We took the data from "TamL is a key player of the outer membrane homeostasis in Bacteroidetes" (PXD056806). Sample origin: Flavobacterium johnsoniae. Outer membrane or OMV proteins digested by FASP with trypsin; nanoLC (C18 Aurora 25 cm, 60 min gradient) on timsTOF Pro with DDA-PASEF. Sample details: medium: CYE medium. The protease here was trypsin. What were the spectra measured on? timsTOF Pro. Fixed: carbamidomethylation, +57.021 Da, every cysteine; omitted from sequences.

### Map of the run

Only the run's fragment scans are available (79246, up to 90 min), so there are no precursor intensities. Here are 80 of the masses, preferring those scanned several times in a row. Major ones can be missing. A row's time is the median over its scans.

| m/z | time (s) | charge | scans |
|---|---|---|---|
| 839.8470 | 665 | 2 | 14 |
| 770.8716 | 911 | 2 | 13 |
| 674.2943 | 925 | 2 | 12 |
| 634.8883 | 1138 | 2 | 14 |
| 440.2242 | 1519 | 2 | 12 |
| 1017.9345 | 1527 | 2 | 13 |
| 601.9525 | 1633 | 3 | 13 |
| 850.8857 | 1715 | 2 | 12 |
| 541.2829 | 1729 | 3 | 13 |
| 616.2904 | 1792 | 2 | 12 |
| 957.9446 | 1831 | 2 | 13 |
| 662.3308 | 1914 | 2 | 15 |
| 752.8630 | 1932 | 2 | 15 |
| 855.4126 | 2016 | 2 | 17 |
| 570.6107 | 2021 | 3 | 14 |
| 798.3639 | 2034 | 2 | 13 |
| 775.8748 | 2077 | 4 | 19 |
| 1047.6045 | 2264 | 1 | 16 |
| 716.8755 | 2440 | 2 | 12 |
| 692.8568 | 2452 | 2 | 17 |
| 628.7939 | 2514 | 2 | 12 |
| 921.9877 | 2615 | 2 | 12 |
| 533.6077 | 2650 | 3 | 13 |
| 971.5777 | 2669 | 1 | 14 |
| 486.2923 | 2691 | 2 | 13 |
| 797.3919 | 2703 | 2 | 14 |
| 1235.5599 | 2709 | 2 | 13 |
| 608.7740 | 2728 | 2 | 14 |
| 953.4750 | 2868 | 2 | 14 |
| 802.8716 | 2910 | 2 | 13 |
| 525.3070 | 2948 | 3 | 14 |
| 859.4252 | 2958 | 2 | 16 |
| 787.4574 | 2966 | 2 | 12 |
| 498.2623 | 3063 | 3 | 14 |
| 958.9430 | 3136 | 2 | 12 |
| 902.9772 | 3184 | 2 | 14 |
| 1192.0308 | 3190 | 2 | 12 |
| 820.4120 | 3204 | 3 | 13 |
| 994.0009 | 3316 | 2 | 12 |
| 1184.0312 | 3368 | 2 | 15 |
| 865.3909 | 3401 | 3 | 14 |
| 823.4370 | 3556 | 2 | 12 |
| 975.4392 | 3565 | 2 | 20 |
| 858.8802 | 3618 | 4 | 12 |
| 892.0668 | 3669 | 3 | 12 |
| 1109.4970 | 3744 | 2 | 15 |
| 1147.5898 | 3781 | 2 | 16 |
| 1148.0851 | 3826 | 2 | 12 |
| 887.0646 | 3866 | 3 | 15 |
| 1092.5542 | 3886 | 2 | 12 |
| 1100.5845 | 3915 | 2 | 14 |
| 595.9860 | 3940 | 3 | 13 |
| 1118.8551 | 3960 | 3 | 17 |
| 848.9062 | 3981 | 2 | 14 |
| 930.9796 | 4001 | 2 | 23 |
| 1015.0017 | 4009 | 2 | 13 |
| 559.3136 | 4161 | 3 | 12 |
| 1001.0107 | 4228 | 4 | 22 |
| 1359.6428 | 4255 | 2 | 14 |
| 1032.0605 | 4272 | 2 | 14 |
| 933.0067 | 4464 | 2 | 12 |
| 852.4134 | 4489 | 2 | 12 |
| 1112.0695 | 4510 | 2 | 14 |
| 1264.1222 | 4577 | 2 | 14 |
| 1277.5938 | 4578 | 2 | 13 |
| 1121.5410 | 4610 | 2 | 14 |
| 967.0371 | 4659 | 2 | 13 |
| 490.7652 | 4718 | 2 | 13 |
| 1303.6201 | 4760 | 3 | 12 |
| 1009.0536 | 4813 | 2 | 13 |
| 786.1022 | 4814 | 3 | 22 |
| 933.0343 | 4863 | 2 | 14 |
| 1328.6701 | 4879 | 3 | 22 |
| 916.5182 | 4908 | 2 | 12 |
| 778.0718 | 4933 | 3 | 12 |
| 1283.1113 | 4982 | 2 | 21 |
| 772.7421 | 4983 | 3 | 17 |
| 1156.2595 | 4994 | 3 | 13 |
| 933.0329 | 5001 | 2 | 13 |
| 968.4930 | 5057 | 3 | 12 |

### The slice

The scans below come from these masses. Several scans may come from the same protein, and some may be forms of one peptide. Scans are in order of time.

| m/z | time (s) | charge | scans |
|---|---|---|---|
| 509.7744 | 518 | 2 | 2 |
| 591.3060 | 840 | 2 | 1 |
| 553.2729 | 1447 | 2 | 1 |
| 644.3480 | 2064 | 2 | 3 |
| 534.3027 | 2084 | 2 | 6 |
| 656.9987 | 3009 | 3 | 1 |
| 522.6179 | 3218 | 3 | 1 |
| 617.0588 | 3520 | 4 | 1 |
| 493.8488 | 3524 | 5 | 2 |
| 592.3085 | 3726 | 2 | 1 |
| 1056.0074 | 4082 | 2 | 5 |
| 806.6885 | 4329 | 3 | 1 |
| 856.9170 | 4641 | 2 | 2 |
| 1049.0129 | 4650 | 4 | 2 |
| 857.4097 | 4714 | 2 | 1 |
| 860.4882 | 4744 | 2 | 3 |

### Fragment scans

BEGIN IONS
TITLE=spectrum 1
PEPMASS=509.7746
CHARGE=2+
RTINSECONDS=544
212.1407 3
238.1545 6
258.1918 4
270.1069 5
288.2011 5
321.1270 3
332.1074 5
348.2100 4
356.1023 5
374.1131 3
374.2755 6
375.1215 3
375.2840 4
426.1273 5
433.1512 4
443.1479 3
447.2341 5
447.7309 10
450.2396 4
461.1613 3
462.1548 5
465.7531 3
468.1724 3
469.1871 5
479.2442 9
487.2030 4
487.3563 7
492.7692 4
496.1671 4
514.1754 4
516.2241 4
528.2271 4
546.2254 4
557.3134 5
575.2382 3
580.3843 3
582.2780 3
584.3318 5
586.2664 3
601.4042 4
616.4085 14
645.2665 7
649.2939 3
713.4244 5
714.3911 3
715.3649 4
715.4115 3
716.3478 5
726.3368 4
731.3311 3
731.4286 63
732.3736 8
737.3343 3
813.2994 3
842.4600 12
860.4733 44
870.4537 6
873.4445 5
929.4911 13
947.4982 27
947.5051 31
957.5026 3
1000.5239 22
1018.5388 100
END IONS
Sequence: ASEDEIVKK (secure, 99%)
Source protein: 4Fe-4S ferredoxin, iron-sulfur binding domain protein (Fjoh_2539, A5FGW2)
What each peak is: y3 374.2755, y4 487.3563, y5 616.4085, y6 731.4286, y7 860.4733, y8 947.5051, b6 645.2665, y6-H2O 713.4244, y6-NH3 714.3911, y7-H2O 842.4600, y8-H2O 929.4911, b3-H2O 270.1069, b5-H2O 514.1754, b7-H2O 726.3368, precursor 1018.5388, internal SED 332.1074, internal EDEI 487.2030

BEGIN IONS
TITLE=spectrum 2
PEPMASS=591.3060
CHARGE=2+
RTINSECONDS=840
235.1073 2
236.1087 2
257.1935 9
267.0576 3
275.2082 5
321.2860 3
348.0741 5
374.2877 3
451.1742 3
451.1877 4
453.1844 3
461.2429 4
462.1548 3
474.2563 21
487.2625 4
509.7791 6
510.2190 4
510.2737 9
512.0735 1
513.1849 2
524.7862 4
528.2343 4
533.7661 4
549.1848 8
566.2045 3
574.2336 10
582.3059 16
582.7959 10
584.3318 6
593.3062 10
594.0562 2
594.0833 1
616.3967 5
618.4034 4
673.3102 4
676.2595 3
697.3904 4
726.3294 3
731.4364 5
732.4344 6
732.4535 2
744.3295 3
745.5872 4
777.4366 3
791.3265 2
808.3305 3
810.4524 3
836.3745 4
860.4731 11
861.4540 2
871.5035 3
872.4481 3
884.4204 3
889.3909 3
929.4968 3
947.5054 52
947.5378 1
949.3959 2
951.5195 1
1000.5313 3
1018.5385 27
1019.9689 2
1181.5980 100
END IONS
Compared with scan 1, the neutral mass is about 163.06 Da heavier. Shared peaks include scan 1's y5, y6, y7 and y8. Moved by the same mass: scan 1's b6 to 808.3305 (b7 here).
Sequence: YASEDEIVKK (secure, 99%)
Source protein: 4Fe-4S ferredoxin, iron-sulfur binding domain protein (Fjoh_2539, A5FGW2)
What each peak is: y2 275.2082, y5 616.3967, y6 731.4364, y7 860.4731, y8 947.5054, y8^2 474.2563, y9 1018.5385, y9^2 509.7791, b2 235.1073, b4 451.1877, b5 566.2045, b7 808.3305, y8-H2O 929.4968, y9-H2O 1000.5313, b8-H2O 889.3909, precursor-H2O^2 582.3059, precursor-NH3^2 582.7959, precursor 1181.5980

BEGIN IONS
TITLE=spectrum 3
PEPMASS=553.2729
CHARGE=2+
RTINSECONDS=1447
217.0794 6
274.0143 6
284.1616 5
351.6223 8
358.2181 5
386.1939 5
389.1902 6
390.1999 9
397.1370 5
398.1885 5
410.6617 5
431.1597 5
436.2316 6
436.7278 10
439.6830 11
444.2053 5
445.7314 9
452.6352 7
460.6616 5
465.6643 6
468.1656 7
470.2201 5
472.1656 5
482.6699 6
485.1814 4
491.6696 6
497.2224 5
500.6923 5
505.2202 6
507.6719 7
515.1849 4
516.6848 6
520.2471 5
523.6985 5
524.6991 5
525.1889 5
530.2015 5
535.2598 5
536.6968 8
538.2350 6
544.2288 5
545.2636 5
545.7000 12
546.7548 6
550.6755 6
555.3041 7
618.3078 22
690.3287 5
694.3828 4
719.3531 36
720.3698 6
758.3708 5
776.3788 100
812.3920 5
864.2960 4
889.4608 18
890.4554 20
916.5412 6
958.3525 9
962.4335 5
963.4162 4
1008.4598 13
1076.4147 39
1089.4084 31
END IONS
Sequence: DTIGTIDEGGK (secure, 99%)
Source protein: 4Fe-4S ferredoxin, iron-sulfur binding domain protein (Fjoh_2539, A5FGW2)
What each peak is: y4 390.1999, y5 505.2202, y6 618.3078, y7 719.3531, y8 776.3788, y9 889.4608, b2 217.0794, y8-H2O 758.3708, y9-H2O^2 436.2316, y9-NH3^2 436.7278, b5-H2O 470.2201

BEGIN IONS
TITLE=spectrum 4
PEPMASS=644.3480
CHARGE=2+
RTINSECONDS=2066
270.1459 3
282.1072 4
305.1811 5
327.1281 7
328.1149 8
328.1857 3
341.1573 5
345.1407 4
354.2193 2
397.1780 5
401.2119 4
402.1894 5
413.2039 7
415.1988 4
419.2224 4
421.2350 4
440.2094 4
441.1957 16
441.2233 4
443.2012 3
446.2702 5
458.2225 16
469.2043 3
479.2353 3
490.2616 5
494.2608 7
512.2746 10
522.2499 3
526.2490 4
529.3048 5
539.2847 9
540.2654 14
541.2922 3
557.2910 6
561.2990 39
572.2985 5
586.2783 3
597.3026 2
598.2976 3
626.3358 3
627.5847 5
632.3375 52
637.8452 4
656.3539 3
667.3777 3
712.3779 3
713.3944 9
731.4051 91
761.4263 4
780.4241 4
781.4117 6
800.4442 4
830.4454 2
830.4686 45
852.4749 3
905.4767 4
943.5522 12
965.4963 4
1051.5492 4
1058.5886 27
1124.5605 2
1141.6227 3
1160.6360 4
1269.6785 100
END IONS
Sequence: QTDLVVAAANTGK (secure, 99%)
Source protein: 3-deoxy-8-phosphooctulonate synthase (SAMN05444388_10462, A0A1M5M6D2)
What each peak is: y3 305.1811, y4 419.2224, y5 490.2616, y6 561.2990, y7 632.3375, y8 731.4051, y9 830.4686, y10 943.5522, y11 1058.5886, b3 345.1407, b4 458.2225, b5 557.2910, b6 656.3539, y4-H2O 401.2119, y8-H2O 713.3944, y12-H2O 1141.6227, b3-H2O 327.1281, b3-NH3 328.1149, b4-H2O 440.2094, b4-NH3 441.1957, b5-H2O 539.2847, b5-NH3 540.2654, b8-H2O 780.4241, b8-NH3 781.4117, b10-H2O 965.4963, b12-NH3 1124.5605, internal DLV 328.1857

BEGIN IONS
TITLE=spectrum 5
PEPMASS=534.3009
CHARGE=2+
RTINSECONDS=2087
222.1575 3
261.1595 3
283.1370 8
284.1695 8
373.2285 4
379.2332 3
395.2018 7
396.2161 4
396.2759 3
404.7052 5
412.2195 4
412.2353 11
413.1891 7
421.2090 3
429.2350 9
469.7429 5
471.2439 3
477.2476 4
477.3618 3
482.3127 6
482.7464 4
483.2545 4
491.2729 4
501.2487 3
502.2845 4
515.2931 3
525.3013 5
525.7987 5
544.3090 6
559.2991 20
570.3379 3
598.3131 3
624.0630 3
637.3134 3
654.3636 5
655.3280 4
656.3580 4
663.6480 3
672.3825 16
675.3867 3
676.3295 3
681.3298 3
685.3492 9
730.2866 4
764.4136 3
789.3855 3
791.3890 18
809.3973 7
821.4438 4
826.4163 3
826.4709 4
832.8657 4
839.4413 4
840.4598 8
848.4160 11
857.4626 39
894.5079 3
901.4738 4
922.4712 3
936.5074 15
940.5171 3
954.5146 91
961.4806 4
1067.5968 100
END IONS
Sequence: LPGQLFQHK (secure, 99%)
Source protein: 4Fe-4S ferredoxin, iron-sulfur binding domain protein (Fjoh_2539, A5FGW2)
What each peak is: y2 284.1695, y4 559.2991, y5 672.3825, y7 857.4626, y7^2 429.2350, y8 954.5146, y3-NH3 395.2018, precursor-H2O^2 525.3013, precursor 1067.5968, precursor-H2O^2 isotope 525.7987

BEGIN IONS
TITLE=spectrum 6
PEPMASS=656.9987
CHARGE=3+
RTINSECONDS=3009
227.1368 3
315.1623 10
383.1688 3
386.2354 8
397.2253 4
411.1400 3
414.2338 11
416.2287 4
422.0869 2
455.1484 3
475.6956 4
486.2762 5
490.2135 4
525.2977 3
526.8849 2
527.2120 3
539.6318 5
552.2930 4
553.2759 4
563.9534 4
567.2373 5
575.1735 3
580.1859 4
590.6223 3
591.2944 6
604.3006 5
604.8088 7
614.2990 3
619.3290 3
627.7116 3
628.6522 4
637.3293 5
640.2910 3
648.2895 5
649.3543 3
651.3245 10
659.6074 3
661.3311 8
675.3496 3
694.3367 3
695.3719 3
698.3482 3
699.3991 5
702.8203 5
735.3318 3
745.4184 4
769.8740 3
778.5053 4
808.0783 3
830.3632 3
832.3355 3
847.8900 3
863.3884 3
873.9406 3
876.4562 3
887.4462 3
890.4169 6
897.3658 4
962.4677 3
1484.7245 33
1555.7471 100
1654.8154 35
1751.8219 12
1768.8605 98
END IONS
Sequence: SINVAYDFVRGEKEEGR (probable, 90%)
Source protein: 4Fe-4S ferredoxin, iron-sulfur binding domain protein (Fjoh_2539, A5FGW2)
What each peak is: y11^2 661.3311, y13 1555.7471, y14 1654.8154, y15 1768.8605, b3 315.1623, b4 414.2338, y15-NH3 1751.8219, precursor-NH3^3 651.3245

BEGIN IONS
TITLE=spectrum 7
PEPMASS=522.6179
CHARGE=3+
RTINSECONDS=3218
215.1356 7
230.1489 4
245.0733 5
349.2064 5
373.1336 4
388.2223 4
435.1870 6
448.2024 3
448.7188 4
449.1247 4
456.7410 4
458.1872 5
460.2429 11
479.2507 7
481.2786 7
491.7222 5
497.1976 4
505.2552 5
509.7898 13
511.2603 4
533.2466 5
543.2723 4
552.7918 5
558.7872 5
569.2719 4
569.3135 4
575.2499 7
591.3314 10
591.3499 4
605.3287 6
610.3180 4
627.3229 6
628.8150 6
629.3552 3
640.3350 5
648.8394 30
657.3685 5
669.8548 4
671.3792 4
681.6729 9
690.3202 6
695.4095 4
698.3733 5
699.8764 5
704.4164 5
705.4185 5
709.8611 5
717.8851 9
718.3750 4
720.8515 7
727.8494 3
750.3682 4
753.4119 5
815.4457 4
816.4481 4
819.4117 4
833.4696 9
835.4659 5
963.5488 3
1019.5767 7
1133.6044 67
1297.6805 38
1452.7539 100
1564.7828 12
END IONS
Sequence: IGVYN(deam)GKELLETTK (secure, 99%)
Source protein: 4Fe-4S ferredoxin, iron-sulfur binding domain protein (Fjoh_2539, A5FGW2)
What each peak is: y3 349.2064, y5 591.3314, y6 704.4164, y7 833.4696, y8^2 481.2786, y9^2 509.7898, y10 1133.6044, y11^2 648.8394, y12^2 698.3733, y13 1452.7539, y2-H2O 230.1489, y4-H2O 460.2429, y7-H2O 815.4457, y10-NH3^2 558.7872, y13-H2O^2 717.8851, y13-NH3^2 718.3750, b9-H2O^2 479.2507, internal GVYN(deam) 435.1870, y7-H2O isotope 816.4481

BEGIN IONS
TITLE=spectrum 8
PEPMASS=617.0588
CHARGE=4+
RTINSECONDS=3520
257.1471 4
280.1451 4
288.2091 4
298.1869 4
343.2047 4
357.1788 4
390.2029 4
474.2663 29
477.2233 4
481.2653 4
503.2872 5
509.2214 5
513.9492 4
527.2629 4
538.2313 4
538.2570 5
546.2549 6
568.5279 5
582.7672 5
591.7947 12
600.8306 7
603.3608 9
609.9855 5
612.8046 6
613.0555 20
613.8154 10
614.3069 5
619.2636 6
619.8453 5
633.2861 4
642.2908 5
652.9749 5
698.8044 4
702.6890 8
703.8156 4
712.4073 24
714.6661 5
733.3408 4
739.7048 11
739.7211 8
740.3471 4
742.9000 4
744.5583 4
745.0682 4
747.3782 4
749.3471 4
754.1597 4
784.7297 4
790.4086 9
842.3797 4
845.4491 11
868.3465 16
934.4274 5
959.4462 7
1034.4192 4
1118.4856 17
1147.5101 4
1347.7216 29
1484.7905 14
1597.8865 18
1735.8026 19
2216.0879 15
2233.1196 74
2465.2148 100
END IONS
Sequence: TMKDYNDIHFELIDQKGEIR (probable, 90%)
Source protein: 4Fe-4S ferredoxin, iron-sulfur binding domain protein (Fjoh_2539, A5FGW2)
What each peak is: y4 474.2663, y7 845.4491, y10^2 600.8306, y11 1347.7216, y12 1484.7905, y12^2 742.9000, y13 1597.8865, y18 2233.1196, y19^4 591.7947, b7 868.3465, b9 1118.4856, b10^2 633.2861, b14 1735.8026, y6-H2O 712.4073, y18-NH3 2216.0879, precursor-NH3^4 612.8046, precursor 2465.2148, internal IDQ 357.1788, internal FEL 390.2029, internal FELI 503.2872, internal IHFE 527.2629, internal MKDY 538.2313

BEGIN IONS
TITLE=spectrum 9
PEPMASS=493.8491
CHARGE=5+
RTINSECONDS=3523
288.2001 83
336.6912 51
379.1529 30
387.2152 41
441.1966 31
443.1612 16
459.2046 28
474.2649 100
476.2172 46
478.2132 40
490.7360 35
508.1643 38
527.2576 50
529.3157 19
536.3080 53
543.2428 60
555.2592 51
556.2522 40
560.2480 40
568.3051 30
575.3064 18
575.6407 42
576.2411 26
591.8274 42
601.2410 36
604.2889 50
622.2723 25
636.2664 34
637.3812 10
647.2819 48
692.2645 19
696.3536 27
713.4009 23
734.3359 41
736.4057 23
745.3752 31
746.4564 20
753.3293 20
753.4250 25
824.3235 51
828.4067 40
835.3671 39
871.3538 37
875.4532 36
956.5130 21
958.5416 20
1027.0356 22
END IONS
Sequence: TMKDYNDIHFELIDQKGEIR (probable, 90%)
Source protein: 4Fe-4S ferredoxin, iron-sulfur binding domain protein (Fjoh_2539, A5FGW2)
What each peak is: y2 288.2001, y4 474.2649, y8 958.5416, y9^2 536.3080, b4 476.2172, b6 753.3293, y6-NH3 713.4009, y7-NH3 828.4067, y10-H2O^2 591.8274, internal DYND 508.1643, internal IHFE 527.2576

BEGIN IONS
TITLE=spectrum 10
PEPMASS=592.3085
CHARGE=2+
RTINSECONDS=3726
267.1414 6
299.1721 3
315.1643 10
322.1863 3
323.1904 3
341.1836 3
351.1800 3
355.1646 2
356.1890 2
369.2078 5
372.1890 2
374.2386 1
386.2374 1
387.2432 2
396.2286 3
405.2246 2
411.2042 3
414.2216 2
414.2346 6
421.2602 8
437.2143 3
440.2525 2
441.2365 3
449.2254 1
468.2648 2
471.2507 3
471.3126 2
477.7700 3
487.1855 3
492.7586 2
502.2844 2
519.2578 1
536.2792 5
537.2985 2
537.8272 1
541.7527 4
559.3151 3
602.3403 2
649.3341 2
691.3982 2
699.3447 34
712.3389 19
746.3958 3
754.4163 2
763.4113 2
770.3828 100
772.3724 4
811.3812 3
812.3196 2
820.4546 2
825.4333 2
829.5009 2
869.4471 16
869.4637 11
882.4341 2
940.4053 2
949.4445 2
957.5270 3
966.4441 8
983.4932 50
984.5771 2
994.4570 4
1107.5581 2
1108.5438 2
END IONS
Relative to scan 6, the neutral mass is about 785.37 Da lighter. Shared peaks include scan 6's b3 and b4. Shifted by that mass: that scan's y13 to 770.3828 (y6 here), y14 to 869.4471 (y7 here), y15 to 983.4932 (y8 here).
Sequence: SINVAYDFVR (secure, 99%)
Source protein: 4Fe-4S ferredoxin, iron-sulfur binding domain protein (Fjoh_2539, A5FGW2)
What each peak is: y3 421.2602, y4 536.2792, y5 699.3447, y6 770.3828, y7 869.4471, y8 983.4932, b3 315.1643, b4 414.2346, y4-NH3 519.2578, b4-H2O 396.2286, a4 386.2374

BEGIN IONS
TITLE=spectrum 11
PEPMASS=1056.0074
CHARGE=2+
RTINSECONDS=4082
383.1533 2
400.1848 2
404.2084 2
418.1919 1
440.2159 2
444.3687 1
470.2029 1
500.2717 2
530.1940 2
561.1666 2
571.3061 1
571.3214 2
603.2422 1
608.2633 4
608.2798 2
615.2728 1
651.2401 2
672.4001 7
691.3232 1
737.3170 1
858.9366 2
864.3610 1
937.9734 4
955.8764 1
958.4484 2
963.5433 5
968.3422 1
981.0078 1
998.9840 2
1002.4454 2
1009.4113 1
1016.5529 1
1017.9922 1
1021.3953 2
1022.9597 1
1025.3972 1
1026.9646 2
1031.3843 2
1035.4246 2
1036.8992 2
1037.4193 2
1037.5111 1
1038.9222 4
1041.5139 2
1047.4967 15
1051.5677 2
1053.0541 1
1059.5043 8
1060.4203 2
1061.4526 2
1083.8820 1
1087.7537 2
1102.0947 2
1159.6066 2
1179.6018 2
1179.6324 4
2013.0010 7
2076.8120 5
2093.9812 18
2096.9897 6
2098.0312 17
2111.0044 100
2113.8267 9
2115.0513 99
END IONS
Sequence: LGDNN(deam)GFGGEVSYQLGLNQK (uncertain, 50%) / none of these (uncertain, 50%)
Source protein: Outer membrane protein beta-barrel domain-containing protein (SAMN05444388_10248, A0A1M5ICY0), if the peptide is right
What each peak is: y6 672.4001, y8 963.5433, b4 400.1848, b11 1061.4526, b4-NH3 383.1533, precursor-NH3^2 1047.4967, precursor 2111.0044

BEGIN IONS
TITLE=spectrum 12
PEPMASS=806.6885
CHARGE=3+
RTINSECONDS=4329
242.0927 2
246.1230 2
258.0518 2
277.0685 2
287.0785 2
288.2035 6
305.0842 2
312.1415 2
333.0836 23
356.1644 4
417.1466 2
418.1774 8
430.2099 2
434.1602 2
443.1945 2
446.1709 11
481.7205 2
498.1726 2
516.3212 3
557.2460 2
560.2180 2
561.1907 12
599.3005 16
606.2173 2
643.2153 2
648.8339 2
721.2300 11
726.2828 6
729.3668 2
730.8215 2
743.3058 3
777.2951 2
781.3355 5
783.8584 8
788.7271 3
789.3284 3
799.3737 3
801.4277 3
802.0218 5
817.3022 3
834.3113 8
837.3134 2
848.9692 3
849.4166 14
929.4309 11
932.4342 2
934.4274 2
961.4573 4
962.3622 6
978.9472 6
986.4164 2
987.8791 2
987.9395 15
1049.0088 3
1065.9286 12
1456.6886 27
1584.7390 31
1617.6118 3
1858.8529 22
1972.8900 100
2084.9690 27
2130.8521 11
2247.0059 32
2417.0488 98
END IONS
Sequence: GDCIDCLQCVHVCPMGIDIR (secure, 99%)
Source protein: 4Fe-4S ferredoxin, iron-sulfur binding domain protein (Fjoh_2539, A5FGW2)
What each peak is: y2 288.2035, y4 516.3212, y7 801.4277, y8 961.4573, y10^2 599.3005, y11^2 648.8339, y12 1456.6886, y13 1584.7390, y14^2 849.4166, y15^2 929.4309, y16 1972.8900, b3 333.0836, b4 446.1709, b5 561.1907, b6 721.2300, b7 834.3113, b8 962.3622, b13 1617.6118, b18 2130.8521, b18^2 1065.9286, y13-H2O^2 783.8584, a4 418.1774

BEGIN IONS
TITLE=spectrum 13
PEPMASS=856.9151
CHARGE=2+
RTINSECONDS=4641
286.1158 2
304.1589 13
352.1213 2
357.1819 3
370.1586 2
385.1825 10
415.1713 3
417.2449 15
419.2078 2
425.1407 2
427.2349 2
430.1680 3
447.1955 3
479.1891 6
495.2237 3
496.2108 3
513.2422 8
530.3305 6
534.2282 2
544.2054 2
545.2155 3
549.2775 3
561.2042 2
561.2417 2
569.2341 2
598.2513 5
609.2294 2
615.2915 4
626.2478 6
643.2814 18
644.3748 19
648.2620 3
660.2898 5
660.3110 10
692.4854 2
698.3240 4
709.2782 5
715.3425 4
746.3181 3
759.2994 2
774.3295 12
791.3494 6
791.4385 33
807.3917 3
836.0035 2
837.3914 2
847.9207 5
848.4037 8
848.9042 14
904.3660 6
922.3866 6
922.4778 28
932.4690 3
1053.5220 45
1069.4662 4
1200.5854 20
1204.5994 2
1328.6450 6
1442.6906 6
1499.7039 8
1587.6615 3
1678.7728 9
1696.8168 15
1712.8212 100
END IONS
Sequence: VNGNQFMMFNIIER (secure, 99%)
Source protein: 4Fe-4S ferredoxin, iron-sulfur binding domain protein (Fjoh_2539, A5FGW2)
What each peak is: y2 304.1589, y3 417.2449, y4 530.3305, y5 644.3748, y6 791.4385, y7 922.4778, y8 1053.5220, y9 1200.5854, y10 1328.6450, y11 1442.6906, y12 1499.7039, y13^2 807.3917, b4 385.1825, b5 513.2422, b6 660.3110, b7 791.3494, b8 922.3866, b9 1069.4662, b5-H2O 495.2237, b5-NH3 496.2108, b6-NH3 643.2814, b7-NH3 774.3295, b8-H2O 904.3660, precursor-H2O^2 847.9207, precursor-NH3^2 848.4037, precursor 1712.8212, internal NGN 286.1158, internal GNQF 447.1955, precursor-NH3^2 isotope 848.9042

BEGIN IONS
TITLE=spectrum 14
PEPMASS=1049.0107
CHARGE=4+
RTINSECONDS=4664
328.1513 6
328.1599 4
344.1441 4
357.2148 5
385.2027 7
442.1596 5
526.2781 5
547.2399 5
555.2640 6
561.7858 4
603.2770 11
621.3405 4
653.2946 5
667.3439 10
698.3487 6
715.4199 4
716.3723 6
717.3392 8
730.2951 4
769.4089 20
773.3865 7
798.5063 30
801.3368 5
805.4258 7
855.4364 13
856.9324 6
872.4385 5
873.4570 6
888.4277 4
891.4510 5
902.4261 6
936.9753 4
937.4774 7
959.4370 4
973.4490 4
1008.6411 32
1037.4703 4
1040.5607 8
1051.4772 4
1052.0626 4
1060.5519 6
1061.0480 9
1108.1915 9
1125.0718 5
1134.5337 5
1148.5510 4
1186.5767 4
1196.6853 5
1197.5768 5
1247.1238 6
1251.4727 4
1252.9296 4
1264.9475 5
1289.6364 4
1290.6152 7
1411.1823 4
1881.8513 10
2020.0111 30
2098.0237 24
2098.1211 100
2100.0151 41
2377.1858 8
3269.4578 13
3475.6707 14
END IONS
Sequence: no peptide assigned
Several fragments fit a peptide of similar m/z: AVSGTVSDNAGMPLPGVSVLVK (2+), giving b8 717.3392, y8 798.5063, b10 902.4261, b11 959.4370, y10 1008.6411

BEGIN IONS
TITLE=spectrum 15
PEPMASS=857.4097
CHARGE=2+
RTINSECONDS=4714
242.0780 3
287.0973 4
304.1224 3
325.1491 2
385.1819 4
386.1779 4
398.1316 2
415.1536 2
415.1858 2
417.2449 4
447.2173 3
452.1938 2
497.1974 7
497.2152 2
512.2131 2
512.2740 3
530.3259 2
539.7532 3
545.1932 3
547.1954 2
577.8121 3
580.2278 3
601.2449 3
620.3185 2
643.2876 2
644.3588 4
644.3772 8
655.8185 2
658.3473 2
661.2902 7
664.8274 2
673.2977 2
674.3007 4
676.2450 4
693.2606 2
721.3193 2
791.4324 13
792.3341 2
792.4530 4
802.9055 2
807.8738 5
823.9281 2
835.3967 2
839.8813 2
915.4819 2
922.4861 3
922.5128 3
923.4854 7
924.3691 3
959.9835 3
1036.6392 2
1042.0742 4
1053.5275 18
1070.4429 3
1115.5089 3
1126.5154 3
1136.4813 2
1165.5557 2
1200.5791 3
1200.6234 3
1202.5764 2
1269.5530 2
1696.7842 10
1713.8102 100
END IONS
Against scan 13, the neutral mass is about 0.99 Da heavier. Recurring here: that scan's y3, y4, y5, y6, y7, y8 and y9. Moved by the same mass, divided by the ion's charge: scan 13's b6 to 661.2902, b7 to 792.3341, b9 to 1070.4429, y13^2 to 807.8738.
Sequence: VN(deam)GNQFMMFNIIER (favoured, 75%) / VNGNQ(deam)FMMFNIIER (outside chance, 15%) / VNGN(deam)QFMMFNIIER (outside chance, 10%)
Same sequence; the site is what is uncertain.
Source protein: 4Fe-4S ferredoxin, iron-sulfur binding domain protein (Fjoh_2539, A5FGW2)
What each peak is (first sequence): y3 417.2449, y4 530.3259, y5 644.3772, y6 791.4324, y7 922.4861, y8 1053.5275, y9 1200.5791, y10^2 664.8274, y13^2 807.8738, b6 661.2902, b7 792.3341, b9 1070.4429, y10-H2O^2 655.8185, b5-NH3 497.1974, b6-H2O 643.2876, precursor 1713.8102, internal N(deam)GN 287.0973, internal N(deam)GNQ 415.1536

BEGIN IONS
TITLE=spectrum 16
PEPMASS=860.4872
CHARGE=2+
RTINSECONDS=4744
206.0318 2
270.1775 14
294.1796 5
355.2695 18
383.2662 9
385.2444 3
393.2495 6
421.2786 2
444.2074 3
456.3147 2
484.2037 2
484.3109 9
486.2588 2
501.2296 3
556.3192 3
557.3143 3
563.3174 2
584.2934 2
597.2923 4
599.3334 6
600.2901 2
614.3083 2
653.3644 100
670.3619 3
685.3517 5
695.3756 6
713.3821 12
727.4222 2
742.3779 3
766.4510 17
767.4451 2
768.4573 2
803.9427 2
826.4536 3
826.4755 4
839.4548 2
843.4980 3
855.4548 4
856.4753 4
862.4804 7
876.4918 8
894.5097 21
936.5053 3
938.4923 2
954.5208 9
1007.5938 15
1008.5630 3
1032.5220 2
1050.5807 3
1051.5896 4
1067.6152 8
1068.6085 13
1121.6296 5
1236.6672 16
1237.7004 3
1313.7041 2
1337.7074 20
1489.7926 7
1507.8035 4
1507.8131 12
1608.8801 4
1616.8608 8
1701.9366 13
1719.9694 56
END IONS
Sequence: LVGITDNLQIPYVFK (secure, 99%)
Source protein: 3-deoxy-8-phosphooctulonate synthase (SAMN05444388_10462, A0A1M5M6D2)
What each peak is: y2 294.1796, y3 393.2495, y4 556.3192, y5 653.3644, y6 766.4510, y7 894.5097, y8 1007.5938, y9 1121.6296, y10 1236.6672, y11 1337.7074, y13 1507.8131, y14^2 803.9427, b3 270.1775, b4 383.2662, b5 484.3109, b6 599.3334, b7 713.3821, b8 826.4755, b9 954.5208, b10 1067.6152, y13-H2O 1489.7926, b7-H2O 695.3756, b9-H2O 936.5053, b10-NH3 1050.5807, a4 355.2695, a5 456.3147, precursor 1719.9694, internal ITDN 444.2074, b10-NH3 isotope 1051.5896

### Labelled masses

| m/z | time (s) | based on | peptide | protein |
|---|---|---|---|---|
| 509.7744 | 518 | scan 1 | ASEDEIVKK | 4Fe-4S ferredoxin, iron-sulfur binding domain protein (A5FGW2) |
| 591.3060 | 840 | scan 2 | YASEDEIVKK | 4Fe-4S ferredoxin, iron-sulfur binding domain protein (A5FGW2) |
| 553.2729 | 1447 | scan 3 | DTIGTIDEGGK | 4Fe-4S ferredoxin, iron-sulfur binding domain protein (A5FGW2) |
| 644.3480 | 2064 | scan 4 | QTDLVVAAANTGK | 3-deoxy-8-phosphooctulonate synthase (A0A1M5M6D2) |
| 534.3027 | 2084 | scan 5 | LPGQLFQHK | 4Fe-4S ferredoxin, iron-sulfur binding domain protein (A5FGW2) |
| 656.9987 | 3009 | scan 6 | SINVAYDFVRGEKEEGR | 4Fe-4S ferredoxin, iron-sulfur binding domain protein (A5FGW2) |
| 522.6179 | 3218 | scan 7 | IGVYN(deam)GKELLETTK | 4Fe-4S ferredoxin, iron-sulfur binding domain protein (A5FGW2) |
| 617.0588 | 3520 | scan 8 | TMKDYNDIHFELIDQKGEIR | 4Fe-4S ferredoxin, iron-sulfur binding domain protein (A5FGW2) |
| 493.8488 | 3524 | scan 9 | TMKDYNDIHFELIDQKGEIR | 4Fe-4S ferredoxin, iron-sulfur binding domain protein (A5FGW2) |
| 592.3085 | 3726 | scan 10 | SINVAYDFVR | 4Fe-4S ferredoxin, iron-sulfur binding domain protein (A5FGW2) |
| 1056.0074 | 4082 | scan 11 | LGDNN(deam)GFGGEVSYQLGLNQK (only a guess) | Outer membrane protein beta-barrel domain-containing protein (A0A1M5ICY0), if the peptide is right |
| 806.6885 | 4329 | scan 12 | GDCIDCLQCVHVCPMGIDIR | 4Fe-4S ferredoxin, iron-sulfur binding domain protein (A5FGW2) |
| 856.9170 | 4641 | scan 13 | VNGNQFMMFNIIER | 4Fe-4S ferredoxin, iron-sulfur binding domain protein (A5FGW2) |
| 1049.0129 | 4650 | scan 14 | unknown | - |
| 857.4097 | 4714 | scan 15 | VN(deam)GNQFMMFNIIER (site uncertain) | 4Fe-4S ferredoxin, iron-sulfur binding domain protein (A5FGW2) |
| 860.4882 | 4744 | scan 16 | LVGITDNLQIPYVFK | 3-deoxy-8-phosphooctulonate synthase (A0A1M5M6D2) |

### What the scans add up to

- Scans 1, 2, 3, 5, 6, 7, 8, 9, 10, 12, 13 and 15: 10 peptides of 4Fe-4S ferredoxin, iron-sulfur binding domain protein (Fjoh_2539, A5FGW2). These scans cover residues 11-21, 57-70, 237-253, 268-287, 320-329, 369-377, 393-412 and 449-462 of its 472 residues.
- Scans 4 and 16: 2 peptides of 3-deoxy-8-phosphooctulonate synthase (SAMN05444388_10462, A0A1M5M6D2). These scans cover residues 50-64 and 130-142 of its 283 residues.